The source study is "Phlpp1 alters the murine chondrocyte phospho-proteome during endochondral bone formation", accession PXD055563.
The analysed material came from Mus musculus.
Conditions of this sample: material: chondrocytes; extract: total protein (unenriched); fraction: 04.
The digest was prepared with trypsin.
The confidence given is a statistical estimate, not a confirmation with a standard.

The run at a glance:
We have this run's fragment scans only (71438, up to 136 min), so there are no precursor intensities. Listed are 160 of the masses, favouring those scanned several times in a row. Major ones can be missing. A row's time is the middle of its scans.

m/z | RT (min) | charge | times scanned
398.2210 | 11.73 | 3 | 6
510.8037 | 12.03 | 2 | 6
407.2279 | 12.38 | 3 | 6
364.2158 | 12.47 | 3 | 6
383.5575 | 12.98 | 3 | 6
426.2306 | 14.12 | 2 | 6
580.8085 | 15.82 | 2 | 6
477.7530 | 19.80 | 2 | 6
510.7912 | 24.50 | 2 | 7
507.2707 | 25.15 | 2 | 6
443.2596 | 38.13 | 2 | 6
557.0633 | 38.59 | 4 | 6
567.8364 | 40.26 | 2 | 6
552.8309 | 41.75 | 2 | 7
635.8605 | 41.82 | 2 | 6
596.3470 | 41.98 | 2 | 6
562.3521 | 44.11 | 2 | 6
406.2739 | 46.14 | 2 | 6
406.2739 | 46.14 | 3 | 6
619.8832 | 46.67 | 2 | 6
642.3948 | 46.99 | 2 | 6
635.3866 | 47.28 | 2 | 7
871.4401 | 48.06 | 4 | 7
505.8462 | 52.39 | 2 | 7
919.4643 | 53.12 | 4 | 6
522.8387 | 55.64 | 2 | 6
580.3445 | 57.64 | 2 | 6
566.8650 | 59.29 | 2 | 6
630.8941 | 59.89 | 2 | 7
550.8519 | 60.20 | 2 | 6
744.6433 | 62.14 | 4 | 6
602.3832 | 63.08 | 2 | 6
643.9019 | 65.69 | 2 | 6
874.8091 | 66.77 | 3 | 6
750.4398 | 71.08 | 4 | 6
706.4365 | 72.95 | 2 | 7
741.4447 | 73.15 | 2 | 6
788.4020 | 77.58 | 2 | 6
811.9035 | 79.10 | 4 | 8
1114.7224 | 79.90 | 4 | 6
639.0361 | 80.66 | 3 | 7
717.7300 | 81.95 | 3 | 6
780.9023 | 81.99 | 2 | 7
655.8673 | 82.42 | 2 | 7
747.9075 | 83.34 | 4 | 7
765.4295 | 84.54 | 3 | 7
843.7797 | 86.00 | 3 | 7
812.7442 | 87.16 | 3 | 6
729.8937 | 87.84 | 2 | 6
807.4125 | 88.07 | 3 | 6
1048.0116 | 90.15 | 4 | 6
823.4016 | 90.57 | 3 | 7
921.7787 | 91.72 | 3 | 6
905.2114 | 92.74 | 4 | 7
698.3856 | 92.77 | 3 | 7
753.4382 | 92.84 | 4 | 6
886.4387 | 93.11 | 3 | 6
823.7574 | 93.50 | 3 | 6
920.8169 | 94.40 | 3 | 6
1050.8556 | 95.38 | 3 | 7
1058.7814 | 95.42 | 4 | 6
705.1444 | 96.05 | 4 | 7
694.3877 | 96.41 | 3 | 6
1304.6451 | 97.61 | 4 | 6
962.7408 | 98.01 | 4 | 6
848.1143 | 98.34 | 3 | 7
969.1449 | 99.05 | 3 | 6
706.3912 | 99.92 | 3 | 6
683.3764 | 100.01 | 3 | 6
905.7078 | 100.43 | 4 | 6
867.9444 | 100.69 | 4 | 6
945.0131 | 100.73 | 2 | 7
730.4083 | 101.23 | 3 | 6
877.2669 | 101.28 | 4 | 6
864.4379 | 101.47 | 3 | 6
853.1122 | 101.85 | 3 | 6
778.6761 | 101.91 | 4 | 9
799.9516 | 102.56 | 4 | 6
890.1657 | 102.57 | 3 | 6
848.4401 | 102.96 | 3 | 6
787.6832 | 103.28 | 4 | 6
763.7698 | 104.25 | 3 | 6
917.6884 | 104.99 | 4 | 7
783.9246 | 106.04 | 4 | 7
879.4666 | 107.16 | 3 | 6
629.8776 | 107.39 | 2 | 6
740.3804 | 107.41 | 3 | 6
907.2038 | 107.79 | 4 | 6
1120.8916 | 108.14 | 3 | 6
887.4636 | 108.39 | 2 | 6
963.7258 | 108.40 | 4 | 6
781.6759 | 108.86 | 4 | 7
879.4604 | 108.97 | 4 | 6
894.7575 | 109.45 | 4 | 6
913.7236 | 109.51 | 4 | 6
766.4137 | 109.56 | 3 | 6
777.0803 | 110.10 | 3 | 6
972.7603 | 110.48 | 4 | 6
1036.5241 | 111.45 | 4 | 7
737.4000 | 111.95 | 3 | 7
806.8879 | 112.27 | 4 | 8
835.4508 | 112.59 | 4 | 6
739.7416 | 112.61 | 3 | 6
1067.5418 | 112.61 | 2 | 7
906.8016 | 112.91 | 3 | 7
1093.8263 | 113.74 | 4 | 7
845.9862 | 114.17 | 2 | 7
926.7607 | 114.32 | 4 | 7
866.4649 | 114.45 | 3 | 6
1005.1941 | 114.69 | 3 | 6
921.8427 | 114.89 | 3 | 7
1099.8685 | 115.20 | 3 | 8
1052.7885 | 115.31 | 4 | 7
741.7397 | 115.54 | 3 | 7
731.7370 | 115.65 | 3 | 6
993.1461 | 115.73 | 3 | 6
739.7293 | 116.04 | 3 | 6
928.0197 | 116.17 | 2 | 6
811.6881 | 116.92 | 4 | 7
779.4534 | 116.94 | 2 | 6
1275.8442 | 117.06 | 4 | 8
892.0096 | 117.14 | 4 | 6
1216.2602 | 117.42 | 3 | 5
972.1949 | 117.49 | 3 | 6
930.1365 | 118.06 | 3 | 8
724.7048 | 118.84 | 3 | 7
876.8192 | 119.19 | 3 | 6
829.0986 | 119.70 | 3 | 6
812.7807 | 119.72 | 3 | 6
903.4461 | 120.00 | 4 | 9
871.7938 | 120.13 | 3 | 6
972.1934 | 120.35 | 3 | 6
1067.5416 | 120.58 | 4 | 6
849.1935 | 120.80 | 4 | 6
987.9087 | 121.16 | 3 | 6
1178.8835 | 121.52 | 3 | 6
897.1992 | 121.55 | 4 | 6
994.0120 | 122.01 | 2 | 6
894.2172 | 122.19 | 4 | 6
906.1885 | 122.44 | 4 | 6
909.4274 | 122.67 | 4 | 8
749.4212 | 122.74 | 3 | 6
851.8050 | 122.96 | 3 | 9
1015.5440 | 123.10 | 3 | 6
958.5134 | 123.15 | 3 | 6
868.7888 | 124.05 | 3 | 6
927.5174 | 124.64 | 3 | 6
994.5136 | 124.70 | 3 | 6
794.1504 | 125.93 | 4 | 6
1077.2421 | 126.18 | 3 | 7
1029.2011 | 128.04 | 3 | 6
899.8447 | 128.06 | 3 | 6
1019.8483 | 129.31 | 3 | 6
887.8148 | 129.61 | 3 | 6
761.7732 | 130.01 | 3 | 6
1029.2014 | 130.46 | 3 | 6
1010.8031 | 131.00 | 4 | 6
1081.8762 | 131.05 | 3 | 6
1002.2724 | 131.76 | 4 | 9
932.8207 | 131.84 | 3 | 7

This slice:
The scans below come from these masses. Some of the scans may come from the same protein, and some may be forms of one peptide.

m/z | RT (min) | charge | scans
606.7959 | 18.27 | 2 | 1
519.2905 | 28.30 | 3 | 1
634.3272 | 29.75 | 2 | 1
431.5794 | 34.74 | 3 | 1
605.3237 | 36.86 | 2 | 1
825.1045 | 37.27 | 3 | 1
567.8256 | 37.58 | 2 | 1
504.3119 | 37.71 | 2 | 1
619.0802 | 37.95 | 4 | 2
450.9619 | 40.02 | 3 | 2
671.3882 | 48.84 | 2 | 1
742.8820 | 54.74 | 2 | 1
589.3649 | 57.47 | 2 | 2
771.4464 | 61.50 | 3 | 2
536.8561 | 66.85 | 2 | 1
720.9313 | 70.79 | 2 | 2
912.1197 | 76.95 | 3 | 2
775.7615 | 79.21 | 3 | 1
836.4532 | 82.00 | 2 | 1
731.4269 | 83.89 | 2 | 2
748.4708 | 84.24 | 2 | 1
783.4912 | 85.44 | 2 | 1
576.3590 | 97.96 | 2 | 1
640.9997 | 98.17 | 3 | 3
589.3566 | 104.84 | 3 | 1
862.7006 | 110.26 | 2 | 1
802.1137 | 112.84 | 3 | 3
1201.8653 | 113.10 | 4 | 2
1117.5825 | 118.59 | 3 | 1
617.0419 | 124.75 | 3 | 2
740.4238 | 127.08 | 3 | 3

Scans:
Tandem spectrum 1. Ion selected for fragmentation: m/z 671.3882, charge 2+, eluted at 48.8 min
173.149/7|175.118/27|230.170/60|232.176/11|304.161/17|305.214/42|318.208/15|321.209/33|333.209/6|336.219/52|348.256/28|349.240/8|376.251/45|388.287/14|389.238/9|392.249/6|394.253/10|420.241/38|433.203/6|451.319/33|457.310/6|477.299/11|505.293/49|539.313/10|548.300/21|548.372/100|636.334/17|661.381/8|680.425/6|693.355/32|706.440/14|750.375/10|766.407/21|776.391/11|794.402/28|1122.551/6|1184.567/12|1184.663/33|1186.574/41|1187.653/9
Explained peaks: cleaved tag = 305.214; a1 = 348.256; b1 = 376.251; y1 = 451.319; a2 = 477.299; b2 = 505.293; y2 = 548.372; b3 = 636.334; b4 = 693.355; y4 = 706.440; a5 = 766.407; b5-H2O = 776.391; b5 = 794.402
First choice: [TMTpro]-AEMGTPK[TMTpro]
Est. probability: 99%
From: Exosome complex exonuclease RRP42 (Exosc7, Q9D0M0)

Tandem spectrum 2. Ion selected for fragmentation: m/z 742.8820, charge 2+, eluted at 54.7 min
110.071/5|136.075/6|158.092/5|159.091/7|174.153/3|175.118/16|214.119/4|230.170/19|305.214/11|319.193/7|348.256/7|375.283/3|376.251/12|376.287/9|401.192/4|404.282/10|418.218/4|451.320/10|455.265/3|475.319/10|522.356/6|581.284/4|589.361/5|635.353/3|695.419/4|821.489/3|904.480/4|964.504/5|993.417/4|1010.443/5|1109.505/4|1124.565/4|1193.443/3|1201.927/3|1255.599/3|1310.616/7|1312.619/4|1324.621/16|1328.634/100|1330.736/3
Explained peaks: imm(Y) = 136.075; y1-NH3 = 158.092; imm(W) = 159.091; y1 = 175.118; cleaved tag = 305.214; a1 = 348.256; b1 = 376.251; y3-NH3 = 401.192; y3 = 418.218; b2 = 475.319; y4 = 581.284; b3 = 589.361; b6 = 904.480; y8-NH3 = 993.417; y8 = 1010.443; y9 = 1109.505; b8 = 1124.565
First choice: [TMTpro]-AVNNSNYGWR
Est. probability: 99%
From: THO complex subunit 1 (Thoc1, Q8R3N6)

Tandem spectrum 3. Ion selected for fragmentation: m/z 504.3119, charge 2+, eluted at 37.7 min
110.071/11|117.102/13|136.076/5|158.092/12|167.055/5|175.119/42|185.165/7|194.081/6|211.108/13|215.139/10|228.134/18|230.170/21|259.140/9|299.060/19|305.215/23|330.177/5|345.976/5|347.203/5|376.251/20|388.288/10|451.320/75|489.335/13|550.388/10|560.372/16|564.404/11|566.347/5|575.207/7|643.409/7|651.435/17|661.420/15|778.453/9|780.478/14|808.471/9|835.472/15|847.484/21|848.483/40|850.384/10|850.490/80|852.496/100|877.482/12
Explained peaks: y1-NH3 = 158.092; y1 = 175.119; y2-NH3 = 259.140; cleaved tag = 305.215; y3-NH3 = 330.177; y3 = 347.203; b1 = 376.251; b2 = 489.335; b3 = 560.372; b4-H2O = 643.409; b4 = 661.420
First choice: [TMTpro]-AIATATR
Est. probability: 99%
From: N-alpha-acetyltransferase 16, NatA auxiliary subunit (Naa16, Q9DBB4)

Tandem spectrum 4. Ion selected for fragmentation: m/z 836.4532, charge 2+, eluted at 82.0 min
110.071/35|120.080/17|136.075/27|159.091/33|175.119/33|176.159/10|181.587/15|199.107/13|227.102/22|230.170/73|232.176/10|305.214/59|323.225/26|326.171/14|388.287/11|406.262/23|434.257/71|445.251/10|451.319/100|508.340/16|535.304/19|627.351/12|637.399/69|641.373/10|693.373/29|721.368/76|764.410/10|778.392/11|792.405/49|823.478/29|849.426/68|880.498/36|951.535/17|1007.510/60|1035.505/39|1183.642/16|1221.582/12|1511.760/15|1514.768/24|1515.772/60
Explained peaks: imm(W) = 159.091; cleaved tag = 305.214; a1 = 406.262; b1 = 434.257; y1 = 451.319; b2 = 535.304; y2 = 637.399; a4 = 693.373; b4 = 721.368; a5 = 764.410; b5 = 792.405; y3 = 823.478; b6 = 849.426; y4 = 880.498; y5 = 951.535; a7 = 1007.510; b7 = 1035.505; b8 = 1221.582
First choice: [TMTpro]-ETGEAGWWK[TMTpro]
Est. probability: 99%
From: CD2-associated protein (Cd2ap, Q9JLQ0)

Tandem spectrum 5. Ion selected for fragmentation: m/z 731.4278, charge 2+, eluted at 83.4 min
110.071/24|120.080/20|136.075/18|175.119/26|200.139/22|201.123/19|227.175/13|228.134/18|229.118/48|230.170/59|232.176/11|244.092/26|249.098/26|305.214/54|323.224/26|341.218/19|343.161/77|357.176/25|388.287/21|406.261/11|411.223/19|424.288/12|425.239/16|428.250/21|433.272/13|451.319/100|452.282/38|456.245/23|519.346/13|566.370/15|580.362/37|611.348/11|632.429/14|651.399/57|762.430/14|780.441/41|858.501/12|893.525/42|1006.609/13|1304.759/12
Explained peaks: int. NL-CO = 200.139; a2 = 201.123; int. LL = 227.175; int. NL = 228.134; b2 = 229.118; int. EN = 244.092; cleaved tag = 305.214; int. NLL = 341.218; b3 = 343.161; int. ENL = 357.176; a4 = 428.250; y1 = 451.319; b4 = 456.245; y2 = 580.362; y3 = 651.399; y4-H2O = 762.430; y4 = 780.441; y5 = 893.525; y6 = 1006.609
First choice: VENLLLEAEK[TMTpro]
Est. probability: 99%
From: Rho-associated protein kinase 2 (Rock2, P70336)

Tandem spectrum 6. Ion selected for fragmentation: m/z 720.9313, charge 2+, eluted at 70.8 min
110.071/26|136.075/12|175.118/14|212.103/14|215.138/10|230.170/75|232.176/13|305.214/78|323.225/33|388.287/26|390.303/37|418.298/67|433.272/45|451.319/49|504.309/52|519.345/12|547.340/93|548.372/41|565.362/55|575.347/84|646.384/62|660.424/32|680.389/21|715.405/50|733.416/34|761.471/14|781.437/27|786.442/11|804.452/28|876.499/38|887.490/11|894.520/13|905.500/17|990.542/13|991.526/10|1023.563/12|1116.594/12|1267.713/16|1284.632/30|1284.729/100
Explained peaks: cleaved tag = 305.214; a1 = 390.303; b1 = 418.298; y1 = 451.319; a2 = 519.345; b2 = 547.340; y2 = 565.362; b3 = 660.424; y3 = 680.389; b4 = 761.471; y4 = 781.437; b5 = 876.499; y5 = 894.520; b6 = 990.542; y6 = 1023.563
First choice: [TMTpro]-LEITDNK[TMTpro]
Est. probability: 99%
From: Serine/threonine-protein kinase PRP4 homolog (Prp4k, Q61136)

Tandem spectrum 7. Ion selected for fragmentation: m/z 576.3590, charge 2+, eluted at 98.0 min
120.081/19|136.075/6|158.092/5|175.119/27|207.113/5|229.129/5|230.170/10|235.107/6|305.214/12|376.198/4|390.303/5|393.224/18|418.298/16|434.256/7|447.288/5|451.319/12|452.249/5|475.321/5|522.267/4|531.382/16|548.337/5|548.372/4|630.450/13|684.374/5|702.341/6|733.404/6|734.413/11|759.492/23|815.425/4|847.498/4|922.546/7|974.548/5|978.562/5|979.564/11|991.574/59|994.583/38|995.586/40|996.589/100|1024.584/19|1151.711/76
Explained peaks: imm(F) = 120.081; y1-NH3 = 158.092; y1 = 175.119; y2-NH3 = 229.129; cleaved tag = 305.214; y3-NH3 = 376.198; a1 = 390.303; y3 = 393.224; b1 = 418.298; y4 = 522.267; b2 = 531.382; b3 = 630.450; y6 = 734.413; b4 = 759.492; precursor = 1151.711
First choice: [TMTpro]-LLVEFAR
Est. probability: 99%
From: ATP-dependent RNA helicase DDX54 (Ddx54, Q8K4L0)

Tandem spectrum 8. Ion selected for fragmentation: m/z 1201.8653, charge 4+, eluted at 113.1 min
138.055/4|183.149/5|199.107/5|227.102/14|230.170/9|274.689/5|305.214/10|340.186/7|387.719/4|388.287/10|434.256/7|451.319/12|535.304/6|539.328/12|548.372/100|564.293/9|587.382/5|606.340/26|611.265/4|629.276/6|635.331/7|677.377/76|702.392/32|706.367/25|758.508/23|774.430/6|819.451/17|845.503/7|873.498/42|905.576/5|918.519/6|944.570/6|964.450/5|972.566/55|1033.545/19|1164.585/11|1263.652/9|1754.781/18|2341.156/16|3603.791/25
Explained peaks: int. PE-CO = 199.107; int. PE = 227.102; y2++ = 274.689; cleaved tag = 305.214; int. PEL = 340.186; b1 = 434.256; y1 = 451.319; b2 = 535.304; y2 = 548.372; b3 = 606.340; int. PELSSD = 629.276; b4 = 677.377; y4 = 758.508; b5 = 774.430; a6 = 845.503; b6 = 873.498; y5 = 905.576; a7 = 944.570; b7 = 972.566
First choice: [TMTpro]-ETAAPVVPELSSDIDSSNFDDIEDDK[TMTpro]GDVETFPIPK[TMTpro]
Est. probability: 90%
From: Rho-associated protein kinase 2 (Rock2, P70336)

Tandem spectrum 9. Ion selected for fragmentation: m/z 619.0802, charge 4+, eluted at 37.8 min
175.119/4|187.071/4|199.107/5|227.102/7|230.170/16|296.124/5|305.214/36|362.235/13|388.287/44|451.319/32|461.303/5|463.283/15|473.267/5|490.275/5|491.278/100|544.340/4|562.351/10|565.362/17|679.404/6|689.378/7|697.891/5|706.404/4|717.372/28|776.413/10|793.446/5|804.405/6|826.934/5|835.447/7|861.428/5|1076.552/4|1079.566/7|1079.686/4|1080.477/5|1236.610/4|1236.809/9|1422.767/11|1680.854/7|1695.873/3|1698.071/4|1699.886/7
Explained peaks: int. GE = 187.071; int. EP-CO = 199.107; int. EP = 227.102; cleaved tag = 305.214; b1 = 362.235; y1 = 451.319; a2 = 463.283; b2-H2O = 473.267; b2 = 491.278; int. EK[TMTpro]-H2O = 544.340; int. EK[TMTpro] = 562.351; y2 = 565.362; y3 = 679.404; a4 = 689.378; int. SGEK[TMTpro] = 706.404; b4 = 717.372; b9++ = 776.413; y4 = 793.446; b5 = 804.405; y9-NH3++ = 826.934; y9++ = 835.447; b6 = 861.428; b8 = 1422.767; b10 = 1680.854
First choice: [TMTpro]-GEPESGEK[TMTpro]EENNNK[TMTpro]
Est. probability: 99%
From: Heterochromatin protein 1-binding protein 3 (Hp1bp3, Q3TEA8)

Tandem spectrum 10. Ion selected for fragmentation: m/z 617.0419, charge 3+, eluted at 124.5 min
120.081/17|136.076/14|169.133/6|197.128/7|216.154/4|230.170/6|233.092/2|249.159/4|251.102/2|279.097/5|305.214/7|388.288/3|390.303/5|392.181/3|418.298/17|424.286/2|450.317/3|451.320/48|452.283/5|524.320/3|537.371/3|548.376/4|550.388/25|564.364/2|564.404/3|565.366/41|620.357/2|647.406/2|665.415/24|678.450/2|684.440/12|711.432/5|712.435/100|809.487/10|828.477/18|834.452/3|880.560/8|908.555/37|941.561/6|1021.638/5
Explained peaks: imm(F) = 120.081; imm(Y) = 136.076; int. PV-CO = 169.133; int. PV = 197.128; int. YD-CO = 251.102; int. YD = 279.097; cleaved tag = 305.214; a1 = 390.303; int. IYD = 392.181; b1 = 418.298; y1 = 451.320; a2 = 537.371; y2 = 550.388; b2 = 565.366; y3-H2O = 647.406; y3 = 665.415; a3 = 684.440; b3 = 712.435; b4 = 809.487; y4 = 828.477; a5 = 880.560; b5 = 908.555; y5 = 941.561; b6 = 1021.638
First choice: [TMTpro]-LFFPVIYDVK[TMTpro]
Est. probability: 99%
From: CCR4-NOT transcription complex subunit 7 (Cnot7, Q60809)

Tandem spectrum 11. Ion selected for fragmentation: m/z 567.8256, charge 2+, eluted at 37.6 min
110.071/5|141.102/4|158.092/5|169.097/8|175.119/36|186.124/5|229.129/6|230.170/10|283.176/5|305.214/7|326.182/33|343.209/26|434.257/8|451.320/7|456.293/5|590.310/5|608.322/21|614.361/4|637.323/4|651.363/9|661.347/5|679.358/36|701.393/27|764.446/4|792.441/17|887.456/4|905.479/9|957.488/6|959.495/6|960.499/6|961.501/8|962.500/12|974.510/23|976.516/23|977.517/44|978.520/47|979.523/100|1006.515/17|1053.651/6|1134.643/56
Explained peaks: y1-NH3 = 158.092; y1 = 175.119; y2-NH3 = 229.129; cleaved tag = 305.214; y3-NH3 = 326.182; y3 = 343.209; b1 = 434.257; y4 = 456.293; b3-H2O = 590.310; b3 = 608.322; y6 = 614.361; a4 = 651.363; b4-H2O = 661.347; b4 = 679.358; y7 = 701.393; a5 = 764.446; b5 = 792.441; precursor = 1134.643
First choice: [TMTpro]-ESSAIPAR
Est. probability: 99%
From: GRIP1-associated protein 1 (Gripap1, Q8VD04)

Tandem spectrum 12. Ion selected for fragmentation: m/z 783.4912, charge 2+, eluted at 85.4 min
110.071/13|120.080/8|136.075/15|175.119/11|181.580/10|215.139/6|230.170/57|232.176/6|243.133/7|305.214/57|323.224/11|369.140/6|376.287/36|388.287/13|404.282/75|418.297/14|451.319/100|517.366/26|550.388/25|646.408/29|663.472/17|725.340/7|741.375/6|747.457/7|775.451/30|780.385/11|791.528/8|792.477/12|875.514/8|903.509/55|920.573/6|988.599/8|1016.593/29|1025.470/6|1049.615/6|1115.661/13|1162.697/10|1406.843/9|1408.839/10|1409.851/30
Explained peaks: int. LE-CO = 215.139; int. LE = 243.133; cleaved tag = 305.214; a1 = 376.287; b1 = 404.282; y1 = 451.319; b2 = 517.366; y2 = 550.388; b3 = 646.408; y3 = 663.472; a4 = 747.457; b4 = 775.451; y4 = 791.528; a5 = 875.514; b5 = 903.509; y5 = 920.573; a6 = 988.599; b6 = 1016.593; y6 = 1049.615; b7 = 1115.661; y7 = 1162.697
First choice: [TMTpro]-VLEEQLVK[TMTpro]
Est. probability: 99%
From: Alpha-(1,6)-fucosyltransferase (Fut8, Q9WTS2)

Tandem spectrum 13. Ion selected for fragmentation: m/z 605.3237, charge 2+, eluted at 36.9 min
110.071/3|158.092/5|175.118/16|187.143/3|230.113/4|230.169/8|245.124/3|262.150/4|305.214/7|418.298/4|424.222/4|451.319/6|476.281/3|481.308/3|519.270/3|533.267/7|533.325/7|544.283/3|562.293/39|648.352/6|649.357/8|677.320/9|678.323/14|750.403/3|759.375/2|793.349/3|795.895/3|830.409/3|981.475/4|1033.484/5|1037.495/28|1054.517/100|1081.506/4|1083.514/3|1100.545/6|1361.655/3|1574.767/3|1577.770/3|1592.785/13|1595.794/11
Explained peaks: y1-NH3 = 158.092; y1 = 175.118; y2-NH3 = 245.124; y2 = 262.150; cleaved tag = 305.214; b1 = 418.298; b2 = 533.325; y5-H2O = 544.283; y5 = 562.293; b3 = 648.352; y6 = 677.320
First choice: [TMTpro]-LDDTQASR
Est. probability: 99%
From: THO complex subunit 1 (Thoc1, Q8R3N6)

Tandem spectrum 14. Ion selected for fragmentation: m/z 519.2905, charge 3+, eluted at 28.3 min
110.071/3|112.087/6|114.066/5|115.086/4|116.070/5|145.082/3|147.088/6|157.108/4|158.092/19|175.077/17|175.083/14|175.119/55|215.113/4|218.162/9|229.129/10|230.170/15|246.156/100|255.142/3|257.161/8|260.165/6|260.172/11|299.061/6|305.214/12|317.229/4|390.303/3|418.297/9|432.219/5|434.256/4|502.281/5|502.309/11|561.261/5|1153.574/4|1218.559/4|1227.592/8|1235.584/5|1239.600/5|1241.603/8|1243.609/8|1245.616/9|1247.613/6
Explained peaks: imm(R-NH3) = 112.087; y1-H2O = 157.108; y1-NH3 = 158.092; y1 = 175.119; y2-NH3 = 229.129; y2 = 246.156; cleaved tag = 305.214; y4 = 432.219; b1 = 434.256; y5 = 561.261
First choice: [TMTpro]-EK[TMTpro]EEADAR
Est. probability: 99%
From: DnaJ homolog subfamily C member 2 (Dnajc2, P54103)

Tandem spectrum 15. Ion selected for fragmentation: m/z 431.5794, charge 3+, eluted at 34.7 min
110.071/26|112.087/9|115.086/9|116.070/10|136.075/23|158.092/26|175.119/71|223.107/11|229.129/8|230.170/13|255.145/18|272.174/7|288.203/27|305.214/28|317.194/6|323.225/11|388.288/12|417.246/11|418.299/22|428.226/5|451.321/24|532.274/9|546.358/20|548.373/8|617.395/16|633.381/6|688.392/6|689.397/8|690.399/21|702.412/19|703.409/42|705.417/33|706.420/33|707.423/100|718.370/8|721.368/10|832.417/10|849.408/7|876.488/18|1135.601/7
Explained peaks: imm(R-NH3) = 112.087; y1-NH3 = 158.092; y1 = 175.119; y2 = 288.203; cleaved tag = 305.214; y3 = 417.246; y4 = 532.274; y6 = 718.370; y7 = 832.417; b5 = 876.488
First choice: [TMTpro]-RNSVDELR
Est. probability: 99%
From: CD2-associated protein (Cd2ap, Q9JLQ0)

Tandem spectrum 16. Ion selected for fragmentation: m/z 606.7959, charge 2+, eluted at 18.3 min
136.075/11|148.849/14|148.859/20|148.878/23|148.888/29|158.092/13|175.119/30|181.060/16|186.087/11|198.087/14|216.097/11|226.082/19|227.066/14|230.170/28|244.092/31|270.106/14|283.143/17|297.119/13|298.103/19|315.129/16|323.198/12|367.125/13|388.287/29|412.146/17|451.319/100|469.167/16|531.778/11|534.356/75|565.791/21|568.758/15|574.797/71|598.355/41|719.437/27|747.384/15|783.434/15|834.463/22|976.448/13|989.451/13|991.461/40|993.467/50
Explained peaks: a2 = 216.097; b2-H2O = 226.082; b2-NH3 = 227.066; b2 = 244.092; b3-H2O = 297.119; b3-NH3 = 298.103; b3 = 315.129; b4-H2O = 412.146; y1 = 451.319; b5-H2O = 469.167; y2-CH4SO = 534.356; precursor-CH4SO++ = 574.797; y2 = 598.355; y4-CH4SO = 719.437; y4 = 783.434; y5-CH4SO = 834.463
First choice: QDADGQM[Oxidation]K[TMTpro]
Est. probability: 99%
From: Rho-associated protein kinase 2 (Rock2, P70336)

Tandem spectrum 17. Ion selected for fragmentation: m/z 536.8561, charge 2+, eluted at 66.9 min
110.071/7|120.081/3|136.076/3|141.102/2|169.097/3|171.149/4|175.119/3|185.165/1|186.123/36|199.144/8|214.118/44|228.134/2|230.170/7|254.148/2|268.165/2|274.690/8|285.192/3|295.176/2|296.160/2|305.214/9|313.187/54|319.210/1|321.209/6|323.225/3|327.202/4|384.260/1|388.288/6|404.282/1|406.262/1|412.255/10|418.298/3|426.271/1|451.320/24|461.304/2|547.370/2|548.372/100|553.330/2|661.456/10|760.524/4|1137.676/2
Explained peaks: int. VV-CO = 171.149; a2 = 186.123; int. VV = 199.144; b2 = 214.118; a3 = 285.192; b3-H2O = 295.176; b3-NH3 = 296.160; cleaved tag = 305.214; b3 = 313.187; a4 = 384.260; b4 = 412.255; y1 = 451.320; y2 = 548.372; y3 = 661.456; y4 = 760.524
First choice: NVVVIPK[TMTpro]
Est. probability: 98%
From: Aldo-keto reductase family 1 member B7 (Akr1b7, P21300) (or a close relative)

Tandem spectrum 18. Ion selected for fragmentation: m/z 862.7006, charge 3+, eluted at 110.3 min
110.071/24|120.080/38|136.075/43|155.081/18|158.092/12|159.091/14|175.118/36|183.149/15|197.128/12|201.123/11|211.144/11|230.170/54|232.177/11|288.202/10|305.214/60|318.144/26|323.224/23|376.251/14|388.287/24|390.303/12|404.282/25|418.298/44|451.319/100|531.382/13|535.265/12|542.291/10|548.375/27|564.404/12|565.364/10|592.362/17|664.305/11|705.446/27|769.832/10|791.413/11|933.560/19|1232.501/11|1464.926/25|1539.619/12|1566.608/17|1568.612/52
Explained peaks: no assignments
First choice: no peptide assigned

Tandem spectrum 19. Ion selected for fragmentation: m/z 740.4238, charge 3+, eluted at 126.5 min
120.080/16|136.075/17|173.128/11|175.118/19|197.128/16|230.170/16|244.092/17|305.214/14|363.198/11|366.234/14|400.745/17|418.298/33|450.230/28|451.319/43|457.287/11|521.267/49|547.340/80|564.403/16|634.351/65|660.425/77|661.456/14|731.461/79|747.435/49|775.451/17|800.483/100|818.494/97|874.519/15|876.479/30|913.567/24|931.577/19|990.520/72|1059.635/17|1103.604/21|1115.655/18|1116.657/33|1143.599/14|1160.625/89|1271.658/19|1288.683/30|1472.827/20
Explained peaks: y1 = 175.118; int. NE = 244.092; cleaved tag = 305.214; y3 = 363.198; b1 = 418.298; y4 = 450.230; y5 = 521.267; b2 = 547.340; y6 = 634.351; b3 = 660.425; b4 = 731.461; y7 = 747.435; b5-H2O = 800.483; b5 = 818.494; y8 = 876.479; b6-H2O = 913.567; b6 = 931.577; y9 = 990.520; b7 = 1059.635; y10 = 1103.604; b8 = 1116.657; y11-NH3 = 1143.599; y11 = 1160.625; y12-NH3 = 1271.658; y12 = 1288.683; b11 = 1472.827
First choice: [TMTpro]-LELASLQGLNEILASSTR
Est. probability: 99%
From: DnaJ homolog subfamily C member 2 (Dnajc2, P54103)

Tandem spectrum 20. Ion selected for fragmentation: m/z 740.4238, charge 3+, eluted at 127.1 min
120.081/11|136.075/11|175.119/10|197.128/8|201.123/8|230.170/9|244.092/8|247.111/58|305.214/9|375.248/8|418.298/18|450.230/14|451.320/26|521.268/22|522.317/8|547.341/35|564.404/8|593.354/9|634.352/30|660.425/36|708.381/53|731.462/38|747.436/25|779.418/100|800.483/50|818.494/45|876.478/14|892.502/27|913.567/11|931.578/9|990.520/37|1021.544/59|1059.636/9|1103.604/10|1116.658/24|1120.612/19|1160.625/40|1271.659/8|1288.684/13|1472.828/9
The same precursor as scan 19. Recurring here: that scan's y5, y6, y7, y8, y9, y10, y11 and y12.
Explained peaks: y1 = 175.119; int. SL = 201.123; int. NE = 244.092; cleaved tag = 305.214; b1 = 418.298; y4 = 450.230; y5 = 521.268; b2 = 547.341; y6 = 634.352; b3 = 660.425; b4 = 731.462; y7 = 747.436; b5-H2O = 800.483; b5 = 818.494; y8 = 876.478; b6-H2O = 913.567; b6 = 931.578; y9 = 990.520; b7 = 1059.636; y10 = 1103.604; b8 = 1116.658; y11 = 1160.625; y12-NH3 = 1271.659; y12 = 1288.684; b11 = 1472.828
First choice: [TMTpro]-LELASLQGLNEILASSTR
Est. probability: 99%
From: DnaJ homolog subfamily C member 2 (Dnajc2, P54103)

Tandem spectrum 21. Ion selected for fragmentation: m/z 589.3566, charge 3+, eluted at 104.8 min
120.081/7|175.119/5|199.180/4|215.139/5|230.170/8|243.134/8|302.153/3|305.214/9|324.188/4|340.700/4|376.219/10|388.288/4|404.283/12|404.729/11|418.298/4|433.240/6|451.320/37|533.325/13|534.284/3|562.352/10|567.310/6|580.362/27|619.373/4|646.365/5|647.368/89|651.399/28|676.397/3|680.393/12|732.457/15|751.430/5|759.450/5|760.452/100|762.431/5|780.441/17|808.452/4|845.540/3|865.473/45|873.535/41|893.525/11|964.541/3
Relative to scan 5, the neutral mass is about 304.21 Da heavier. Recurring here: that scan's y1, y2, y3, y4 and y5. Shifted by that mass: that scan's b2 to 533.325, b3 to 647.368, b4 to 760.452.
Explained peaks: int. LE-CO = 215.139; int. LE = 243.134; cleaved tag = 305.214; b1 = 404.283; y1 = 451.320; b2 = 533.325; y2-H2O = 562.352; y2 = 580.362; a3 = 619.373; b3 = 647.368; y3 = 651.399; a4 = 732.457; b4 = 760.452; y4-H2O = 762.431; y4 = 780.441; a5 = 845.540; b5 = 873.535; y5 = 893.525
First choice: [TMTpro]-VENLLLEAEK[TMTpro]
Est. probability: 99%
From: Rho-associated protein kinase 2 (Rock2, P70336)

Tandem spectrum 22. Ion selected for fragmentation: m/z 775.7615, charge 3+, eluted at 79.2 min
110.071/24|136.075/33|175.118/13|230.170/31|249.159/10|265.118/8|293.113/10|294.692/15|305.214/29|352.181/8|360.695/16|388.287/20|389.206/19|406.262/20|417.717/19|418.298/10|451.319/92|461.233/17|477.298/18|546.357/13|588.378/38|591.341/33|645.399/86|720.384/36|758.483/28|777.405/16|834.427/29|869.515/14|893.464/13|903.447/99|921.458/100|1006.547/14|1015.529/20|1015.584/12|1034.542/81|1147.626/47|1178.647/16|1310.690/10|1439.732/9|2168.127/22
Explained peaks: imm(H) = 110.071; imm(Y) = 136.075; int. YE-CO = 265.118; int. YE = 293.113; y2++ = 294.692; cleaved tag = 305.214; b1 = 406.262; y1 = 451.319; b2 = 477.298; y2 = 588.378; b3 = 591.341; y3 = 645.399; b4 = 720.384; y4 = 758.483; b5 = 777.405; b6 = 834.427; y5-NH3 = 869.515; a7 = 893.464; b7-H2O = 903.447; b7 = 921.458; a8 = 1006.547; y6 = 1015.584; b8 = 1034.542; b9 = 1147.626; y7 = 1178.647; b10 = 1310.690; b11 = 1439.732
First choice: [TMTpro]-TANEGGSLLYEQLGHK[TMTpro]
Est. probability: 99%
From: Sodium-coupled neutral amino acid symporter 2 (Slc38a2, Q8CFE6)

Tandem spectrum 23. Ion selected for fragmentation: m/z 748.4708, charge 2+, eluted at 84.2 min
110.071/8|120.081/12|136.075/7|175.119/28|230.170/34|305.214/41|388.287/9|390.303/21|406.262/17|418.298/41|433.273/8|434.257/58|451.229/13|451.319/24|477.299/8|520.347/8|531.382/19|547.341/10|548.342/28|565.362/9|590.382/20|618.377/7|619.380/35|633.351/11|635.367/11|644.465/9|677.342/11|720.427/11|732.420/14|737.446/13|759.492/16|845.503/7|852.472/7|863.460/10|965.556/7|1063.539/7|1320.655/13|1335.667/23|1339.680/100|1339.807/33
Explained peaks: cleaved tag = 305.214; b1 = 406.262; y1 = 451.319; b2 = 477.299; y2-H2O = 548.342; b3 = 590.382
First choice: [TMTpro]-TALILGGDK[TMTpro]
Est. probability: 35%
Runners-up: [TMTpro]-LITDALNK[TMTpro] - 15%
From: ATP-dependent RNA helicase DDX54 (Ddx54, Q8K4L0), if the peptide is right

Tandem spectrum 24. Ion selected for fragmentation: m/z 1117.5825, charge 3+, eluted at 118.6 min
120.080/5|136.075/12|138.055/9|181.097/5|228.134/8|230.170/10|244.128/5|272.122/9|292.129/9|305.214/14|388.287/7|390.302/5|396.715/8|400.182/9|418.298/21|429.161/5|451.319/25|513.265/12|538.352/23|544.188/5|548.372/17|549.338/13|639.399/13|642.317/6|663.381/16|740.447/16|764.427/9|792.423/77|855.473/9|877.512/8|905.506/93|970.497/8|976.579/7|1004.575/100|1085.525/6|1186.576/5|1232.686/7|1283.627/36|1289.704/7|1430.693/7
Explained peaks: imm(F) = 120.080; imm(Y) = 136.075; int. VQ = 228.134; int. N[Deamidated]GV = 272.122; int. YQ = 292.129; cleaved tag = 305.214; a1 = 390.302; int. N[Deamidated]GVQ = 400.182; b1 = 418.298; int. PTDD = 429.161; y1 = 451.319; y2 = 538.352; int. PTDDD = 544.188; b2 = 549.338; y3 = 639.399; y9++ = 642.317; b3 = 663.381; y4 = 740.447; a4 = 764.427; b4 = 792.423; y5 = 855.473; a5 = 877.512; b5 = 905.506; y6 = 970.497; a6 = 976.579; b6 = 1004.575; y7 = 1085.525; y8 = 1186.576; b8 = 1232.686; y9 = 1283.627; b9 = 1289.704; y10 = 1430.693
First choice: [TMTpro]-LMNELVIN[Deamidated]GVQIYQFPTDDDTTSK[TMTpro]
Est. probability: 98%
From: Septin-10 (Septin10, Q8C650)

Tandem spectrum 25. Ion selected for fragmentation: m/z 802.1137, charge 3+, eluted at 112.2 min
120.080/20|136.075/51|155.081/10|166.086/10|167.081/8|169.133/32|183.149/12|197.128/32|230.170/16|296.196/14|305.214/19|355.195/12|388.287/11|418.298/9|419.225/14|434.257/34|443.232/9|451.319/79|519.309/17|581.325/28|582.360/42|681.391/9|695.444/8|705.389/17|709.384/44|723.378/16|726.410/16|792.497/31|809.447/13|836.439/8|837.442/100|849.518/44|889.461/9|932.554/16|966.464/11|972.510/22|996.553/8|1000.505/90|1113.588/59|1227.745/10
Explained peaks: imm(F) = 120.080; imm(Y) = 136.075; int. GP = 155.081; int. PV-CO = 169.133; int. PV = 197.128; int. PVV = 296.196; cleaved tag = 305.214; b1 = 434.257; int. PVVM[Oxidation] = 443.232; y1 = 451.319; b2 = 581.325; y2 = 582.360; a3 = 681.391; y3 = 695.444; b3 = 709.384; y4 = 792.497; a4 = 809.447; b4 = 837.442; y5 = 849.518; y6-CH4SO = 932.554; a5 = 972.510; y6 = 996.553; b5 = 1000.505; b6 = 1113.588; y9-CH4SO = 1227.745
First choice: [TMTpro]-EFQQYLPVVM[Oxidation]GPLMK[TMTpro]
Est. probability: 99%
From: Importin-5 (Ipo5, Q8BKC5)

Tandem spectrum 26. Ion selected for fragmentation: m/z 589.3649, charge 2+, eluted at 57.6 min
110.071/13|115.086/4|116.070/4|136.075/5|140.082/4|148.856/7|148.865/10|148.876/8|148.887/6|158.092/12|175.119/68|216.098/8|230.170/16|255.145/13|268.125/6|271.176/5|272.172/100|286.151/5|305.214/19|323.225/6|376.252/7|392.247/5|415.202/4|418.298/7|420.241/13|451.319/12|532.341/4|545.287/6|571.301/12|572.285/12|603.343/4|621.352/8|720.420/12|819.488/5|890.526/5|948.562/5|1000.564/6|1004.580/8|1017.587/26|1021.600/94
Explained peaks: y1-NH3 = 158.092; y1 = 175.119; int. GAS = 216.098; y2-NH3 = 271.176; cleaved tag = 305.214; b4-H2O = 603.343; b4 = 621.352; b5 = 720.420; b6 = 819.488; b7 = 890.526
First choice: [TMTpro]-TGASVVAIR
Est. probability: 99%
From: Heterochromatin protein 1-binding protein 3 (Hp1bp3, Q3TEA8)

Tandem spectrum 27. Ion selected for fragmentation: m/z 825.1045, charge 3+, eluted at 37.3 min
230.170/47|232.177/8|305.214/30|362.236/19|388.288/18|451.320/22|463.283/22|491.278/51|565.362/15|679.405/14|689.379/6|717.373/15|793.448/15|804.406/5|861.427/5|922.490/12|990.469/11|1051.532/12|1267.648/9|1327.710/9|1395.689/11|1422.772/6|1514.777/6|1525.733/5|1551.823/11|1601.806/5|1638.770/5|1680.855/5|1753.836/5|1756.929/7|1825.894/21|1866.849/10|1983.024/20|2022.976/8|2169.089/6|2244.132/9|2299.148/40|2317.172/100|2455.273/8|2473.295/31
Same neutral mass as scan 9, in a different charge state. Recurring here: that scan's b5, b6, b8, b10, y1, y2, y3 and y4.
Explained peaks: cleaved tag = 305.214; b1 = 362.236; y1 = 451.320; a2 = 463.283; b2 = 491.278; y2 = 565.362; y3 = 679.405; a4 = 689.379; b4 = 717.373; y4 = 793.448; b5 = 804.406; b6 = 861.427; y5 = 922.490; b7 = 990.469; y6 = 1051.532; b8 = 1422.772; b9 = 1551.823; b10 = 1680.855; y10 = 1756.929; y12 = 1983.024; b13 = 2022.976; precursor = 2473.295
First choice: [TMTpro]-GEPESGEK[TMTpro]EENNNK[TMTpro]
Est. probability: 99%
From: Heterochromatin protein 1-binding protein 3 (Hp1bp3, Q3TEA8)

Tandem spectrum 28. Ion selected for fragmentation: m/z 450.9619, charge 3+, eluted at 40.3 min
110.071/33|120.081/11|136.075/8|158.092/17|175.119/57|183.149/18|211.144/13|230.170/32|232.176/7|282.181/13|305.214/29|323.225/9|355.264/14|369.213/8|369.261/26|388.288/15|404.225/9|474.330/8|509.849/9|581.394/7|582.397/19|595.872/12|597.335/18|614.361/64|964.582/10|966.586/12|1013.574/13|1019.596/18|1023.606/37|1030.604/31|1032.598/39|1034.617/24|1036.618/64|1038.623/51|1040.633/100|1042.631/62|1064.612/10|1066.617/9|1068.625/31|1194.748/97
Explained peaks: y1-NH3 = 158.092; y1 = 175.119; cleaved tag = 305.214; b1++ = 369.261; y4 = 404.225; b3++ = 474.330; b4++ = 509.849; y6-NH3 = 597.335; y6 = 614.361
First choice: [TMTpro]-K[TMTpro]PIASAR
Est. probability: 95%
From: Heterochromatin protein 1-binding protein 3 (Hp1bp3, Q3TEA8)

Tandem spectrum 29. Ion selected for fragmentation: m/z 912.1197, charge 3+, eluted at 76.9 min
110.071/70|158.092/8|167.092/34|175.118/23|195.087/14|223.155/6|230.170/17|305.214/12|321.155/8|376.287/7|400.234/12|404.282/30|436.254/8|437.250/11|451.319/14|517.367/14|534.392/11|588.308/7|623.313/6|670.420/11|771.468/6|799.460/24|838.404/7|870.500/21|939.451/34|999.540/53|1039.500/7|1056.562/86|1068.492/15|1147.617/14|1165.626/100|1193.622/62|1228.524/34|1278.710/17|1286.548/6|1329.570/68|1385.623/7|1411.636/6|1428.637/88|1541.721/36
Explained peaks: imm(H) = 110.071; y1-NH3 = 158.092; int. GH-CO = 167.092; y1 = 175.118; int. GH = 195.087; cleaved tag = 305.214; y2-NH3 = 321.155; a1 = 376.287; b4++ = 400.234; b1 = 404.282; y3 = 437.250; b2 = 517.367; b8-H2O++ = 588.308; y5 = 623.313; b3 = 670.420; a4 = 771.468; b4 = 799.460; y7 = 838.404; b5 = 870.500; y8 = 939.451; b6 = 999.540; b7 = 1056.562; y9 = 1068.492; a8 = 1165.626; b8 = 1193.622; y10 = 1228.524; y11 = 1329.570; y12 = 1428.637; y13 = 1541.721
First choice: [TMTpro]-VLH[Oxidation]EAEGHIVTC[Carbamidomethyl]ETNTGEVYR
Est. probability: 90%
From: Small nuclear ribonucleoprotein Sm D3 (Snrpd3, P62320)

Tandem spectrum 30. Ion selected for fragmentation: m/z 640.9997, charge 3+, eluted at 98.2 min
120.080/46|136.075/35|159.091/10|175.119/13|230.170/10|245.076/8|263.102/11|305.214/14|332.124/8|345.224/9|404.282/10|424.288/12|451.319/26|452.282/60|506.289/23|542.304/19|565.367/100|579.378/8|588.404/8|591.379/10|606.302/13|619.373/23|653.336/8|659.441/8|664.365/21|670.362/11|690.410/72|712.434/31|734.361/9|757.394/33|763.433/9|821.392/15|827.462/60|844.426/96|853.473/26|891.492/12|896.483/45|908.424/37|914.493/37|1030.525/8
Explained peaks: imm(F) = 120.080; y1 = 175.119; int. FD = 263.102; cleaved tag = 305.214; y3 = 345.224; a1 = 424.288; b1 = 452.282; y5-CH4SO = 542.304; b2 = 565.367; y5 = 606.302; y6-CH4SO = 670.362; b3 = 712.434; y6 = 734.361; y7-CH4SO = 757.394; y7 = 821.392; b4 = 827.462; y8-CH4SO = 844.426; b5-H2O = 896.483; y8 = 908.424; b5 = 914.493; y10-CH4SO = 1030.525
First choice: [TMTpro]-FLFDSVSSQNM[Oxidation]GLR
Est. probability: 99%
From: Importin-5 (Ipo5, Q8BKC5)

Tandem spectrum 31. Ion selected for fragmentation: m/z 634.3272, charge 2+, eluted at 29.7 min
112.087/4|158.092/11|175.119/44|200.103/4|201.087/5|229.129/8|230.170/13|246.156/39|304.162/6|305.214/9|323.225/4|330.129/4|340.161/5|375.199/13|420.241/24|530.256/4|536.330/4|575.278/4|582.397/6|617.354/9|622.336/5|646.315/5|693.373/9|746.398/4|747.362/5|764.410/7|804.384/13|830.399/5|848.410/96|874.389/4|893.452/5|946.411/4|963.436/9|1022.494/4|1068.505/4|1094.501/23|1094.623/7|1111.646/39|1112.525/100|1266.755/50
Explained peaks: imm(R-NH3) = 112.087; y1-NH3 = 158.092; y1 = 175.119; int. AE = 201.087; y2-NH3 = 229.129; y2 = 246.156; cleaved tag = 305.214; int. AEE = 330.129; y3 = 375.199; b1 = 420.241; y5 = 575.278; b3 = 622.336; y6 = 646.315; b4 = 693.373; b5-H2O = 746.398; y7 = 747.362; b5 = 764.410; y8-H2O = 830.399; y8 = 848.410; b6 = 893.452; b7 = 1022.494
First choice: [TMTpro]-N[Deamidated]TTAAEEAR
Est. probability: 99%
From: Importin-5 (Ipo5, Q8BKC5)

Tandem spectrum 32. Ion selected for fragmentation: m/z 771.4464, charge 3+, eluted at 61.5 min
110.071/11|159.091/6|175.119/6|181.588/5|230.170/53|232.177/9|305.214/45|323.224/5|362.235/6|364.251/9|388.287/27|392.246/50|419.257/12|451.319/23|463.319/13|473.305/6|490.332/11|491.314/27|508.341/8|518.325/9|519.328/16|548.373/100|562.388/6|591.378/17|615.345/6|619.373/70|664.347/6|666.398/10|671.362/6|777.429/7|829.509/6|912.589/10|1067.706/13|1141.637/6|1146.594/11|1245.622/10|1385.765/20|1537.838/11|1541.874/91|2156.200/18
Explained peaks: cleaved tag = 305.214; a1 = 364.251; b1 = 392.246; y1 = 451.319; a2 = 463.319; b2-H2O = 473.305; b2 = 491.314; y2 = 548.373; a3 = 591.378; b3 = 619.373; b5 = 829.509; y4 = 1067.706; b9 = 1245.622
First choice: [TMTpro]-SVQPLADDDSK[TMTpro]PK[TMTpro]
Est. probability: 99%
From: Dual specificity calcium/calmodulin-dependent 3',5'-cyclic nucleotide phosphodiesterase 1B (Pde1b, Q01065)

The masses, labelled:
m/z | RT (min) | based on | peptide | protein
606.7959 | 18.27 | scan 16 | QDADGQM[Oxidation]K[TMTpro] | Rock2
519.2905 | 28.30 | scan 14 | [TMTpro]-EK[TMTpro]EEADAR | Dnajc2
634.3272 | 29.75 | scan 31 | [TMTpro]-N[Deamidated]TTAAEEAR | Ipo5
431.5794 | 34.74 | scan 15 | [TMTpro]-RNSVDELR | Cd2ap
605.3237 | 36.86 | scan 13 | [TMTpro]-LDDTQASR | Thoc1
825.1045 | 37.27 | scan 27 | [TMTpro]-GEPESGEK[TMTpro]EENNNK[TMTpro] | Hp1bp3
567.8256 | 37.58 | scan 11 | [TMTpro]-ESSAIPAR | Gripap1
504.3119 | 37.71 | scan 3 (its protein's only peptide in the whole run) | [TMTpro]-AIATATR | Naa16 (rests on one peptide)
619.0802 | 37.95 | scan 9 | [TMTpro]-GEPESGEK[TMTpro]EENNNK[TMTpro] | Hp1bp3
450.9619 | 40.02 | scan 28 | [TMTpro]-K[TMTpro]PIASAR | Hp1bp3
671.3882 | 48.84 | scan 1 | [TMTpro]-AEMGTPK[TMTpro] | Exosc7
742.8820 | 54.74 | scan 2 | [TMTpro]-AVNNSNYGWR | Thoc1
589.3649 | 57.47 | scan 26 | [TMTpro]-TGASVVAIR | Hp1bp3
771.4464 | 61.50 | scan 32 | [TMTpro]-SVQPLADDDSK[TMTpro]PK[TMTpro] | Pde1b
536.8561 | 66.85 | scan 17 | NVVVIPK[TMTpro] | Akr1b7 (or a close relative)
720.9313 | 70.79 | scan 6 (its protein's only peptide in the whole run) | [TMTpro]-LEITDNK[TMTpro] | Prp4k (rests on one peptide)
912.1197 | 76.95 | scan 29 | [TMTpro]-VLH[Oxidation]EAEGHIVTC[Carbamidomethyl]ETNTGEVYR | Snrpd3
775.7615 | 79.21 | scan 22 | [TMTpro]-TANEGGSLLYEQLGHK[TMTpro] | Slc38a2
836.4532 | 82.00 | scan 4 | [TMTpro]-ETGEAGWWK[TMTpro] | Cd2ap
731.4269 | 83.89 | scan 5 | VENLLLEAEK[TMTpro] | Rock2
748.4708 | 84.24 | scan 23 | [TMTpro]-TALILGGDK[TMTpro] (only a guess) | Ddx54, if the peptide is right
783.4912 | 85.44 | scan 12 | [TMTpro]-VLEEQLVK[TMTpro] | Fut8
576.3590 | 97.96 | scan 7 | [TMTpro]-LLVEFAR | Ddx54
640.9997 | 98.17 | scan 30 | [TMTpro]-FLFDSVSSQNM[Oxidation]GLR | Ipo5
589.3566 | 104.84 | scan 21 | [TMTpro]-VENLLLEAEK[TMTpro] | Rock2
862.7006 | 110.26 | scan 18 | unlabelled | -
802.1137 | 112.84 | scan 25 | [TMTpro]-EFQQYLPVVM[Oxidation]GPLMK[TMTpro] | Ipo5
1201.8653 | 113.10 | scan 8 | [TMTpro]-ETAAPVVPELSSDIDSSNFDDIEDDK[TMTpro]GDVETFPIPK[TMTpro] | Rock2
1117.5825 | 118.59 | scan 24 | [TMTpro]-LMNELVIN[Deamidated]GVQIYQFPTDDDTTSK[TMTpro] | Septin10
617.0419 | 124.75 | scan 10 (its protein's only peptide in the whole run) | [TMTpro]-LFFPVIYDVK[TMTpro] | Cnot7 (rests on one peptide)
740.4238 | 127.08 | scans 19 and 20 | [TMTpro]-LELASLQGLNEILASSTR | Dnajc2

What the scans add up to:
- Scans 2 and 13: 2 peptides of THO complex subunit 1 (Thoc1, Q8R3N6). These scans cover residues 276-283 and 486-495 of its 657 residues.
- Scans 4 and 15: 2 peptides of CD2-associated protein (Cd2ap, Q9JLQ0). These scans cover residues 302-310 and 578-585 of its 637 residues.
- Scans 5, 8, 16 and 21: 3 peptides of Rho-associated protein kinase 2 (Rock2, P70336). These scans cover residues 366-401, 750-759 and 853-860 of its 1388 residues.
- Scans 9, 26, 27 and 28: 3 peptides of Heterochromatin protein 1-binding protein 3 (Hp1bp3, Q3TEA8). These scans cover residues 98-111, 178-186 and 527-533 of its 554 residues.
- Scans 14, 19 and 20: 2 peptides of DnaJ homolog subfamily C member 2 (Dnajc2, P54103). These scans cover residues 387-404 and 425-432 of its 621 residues.
- Scans 25, 30 and 31: 3 peptides of Importin-5 (Ipo5, Q8BKC5). These scans cover residues 51-59, 135-148 and 618-632 of its 1097 residues.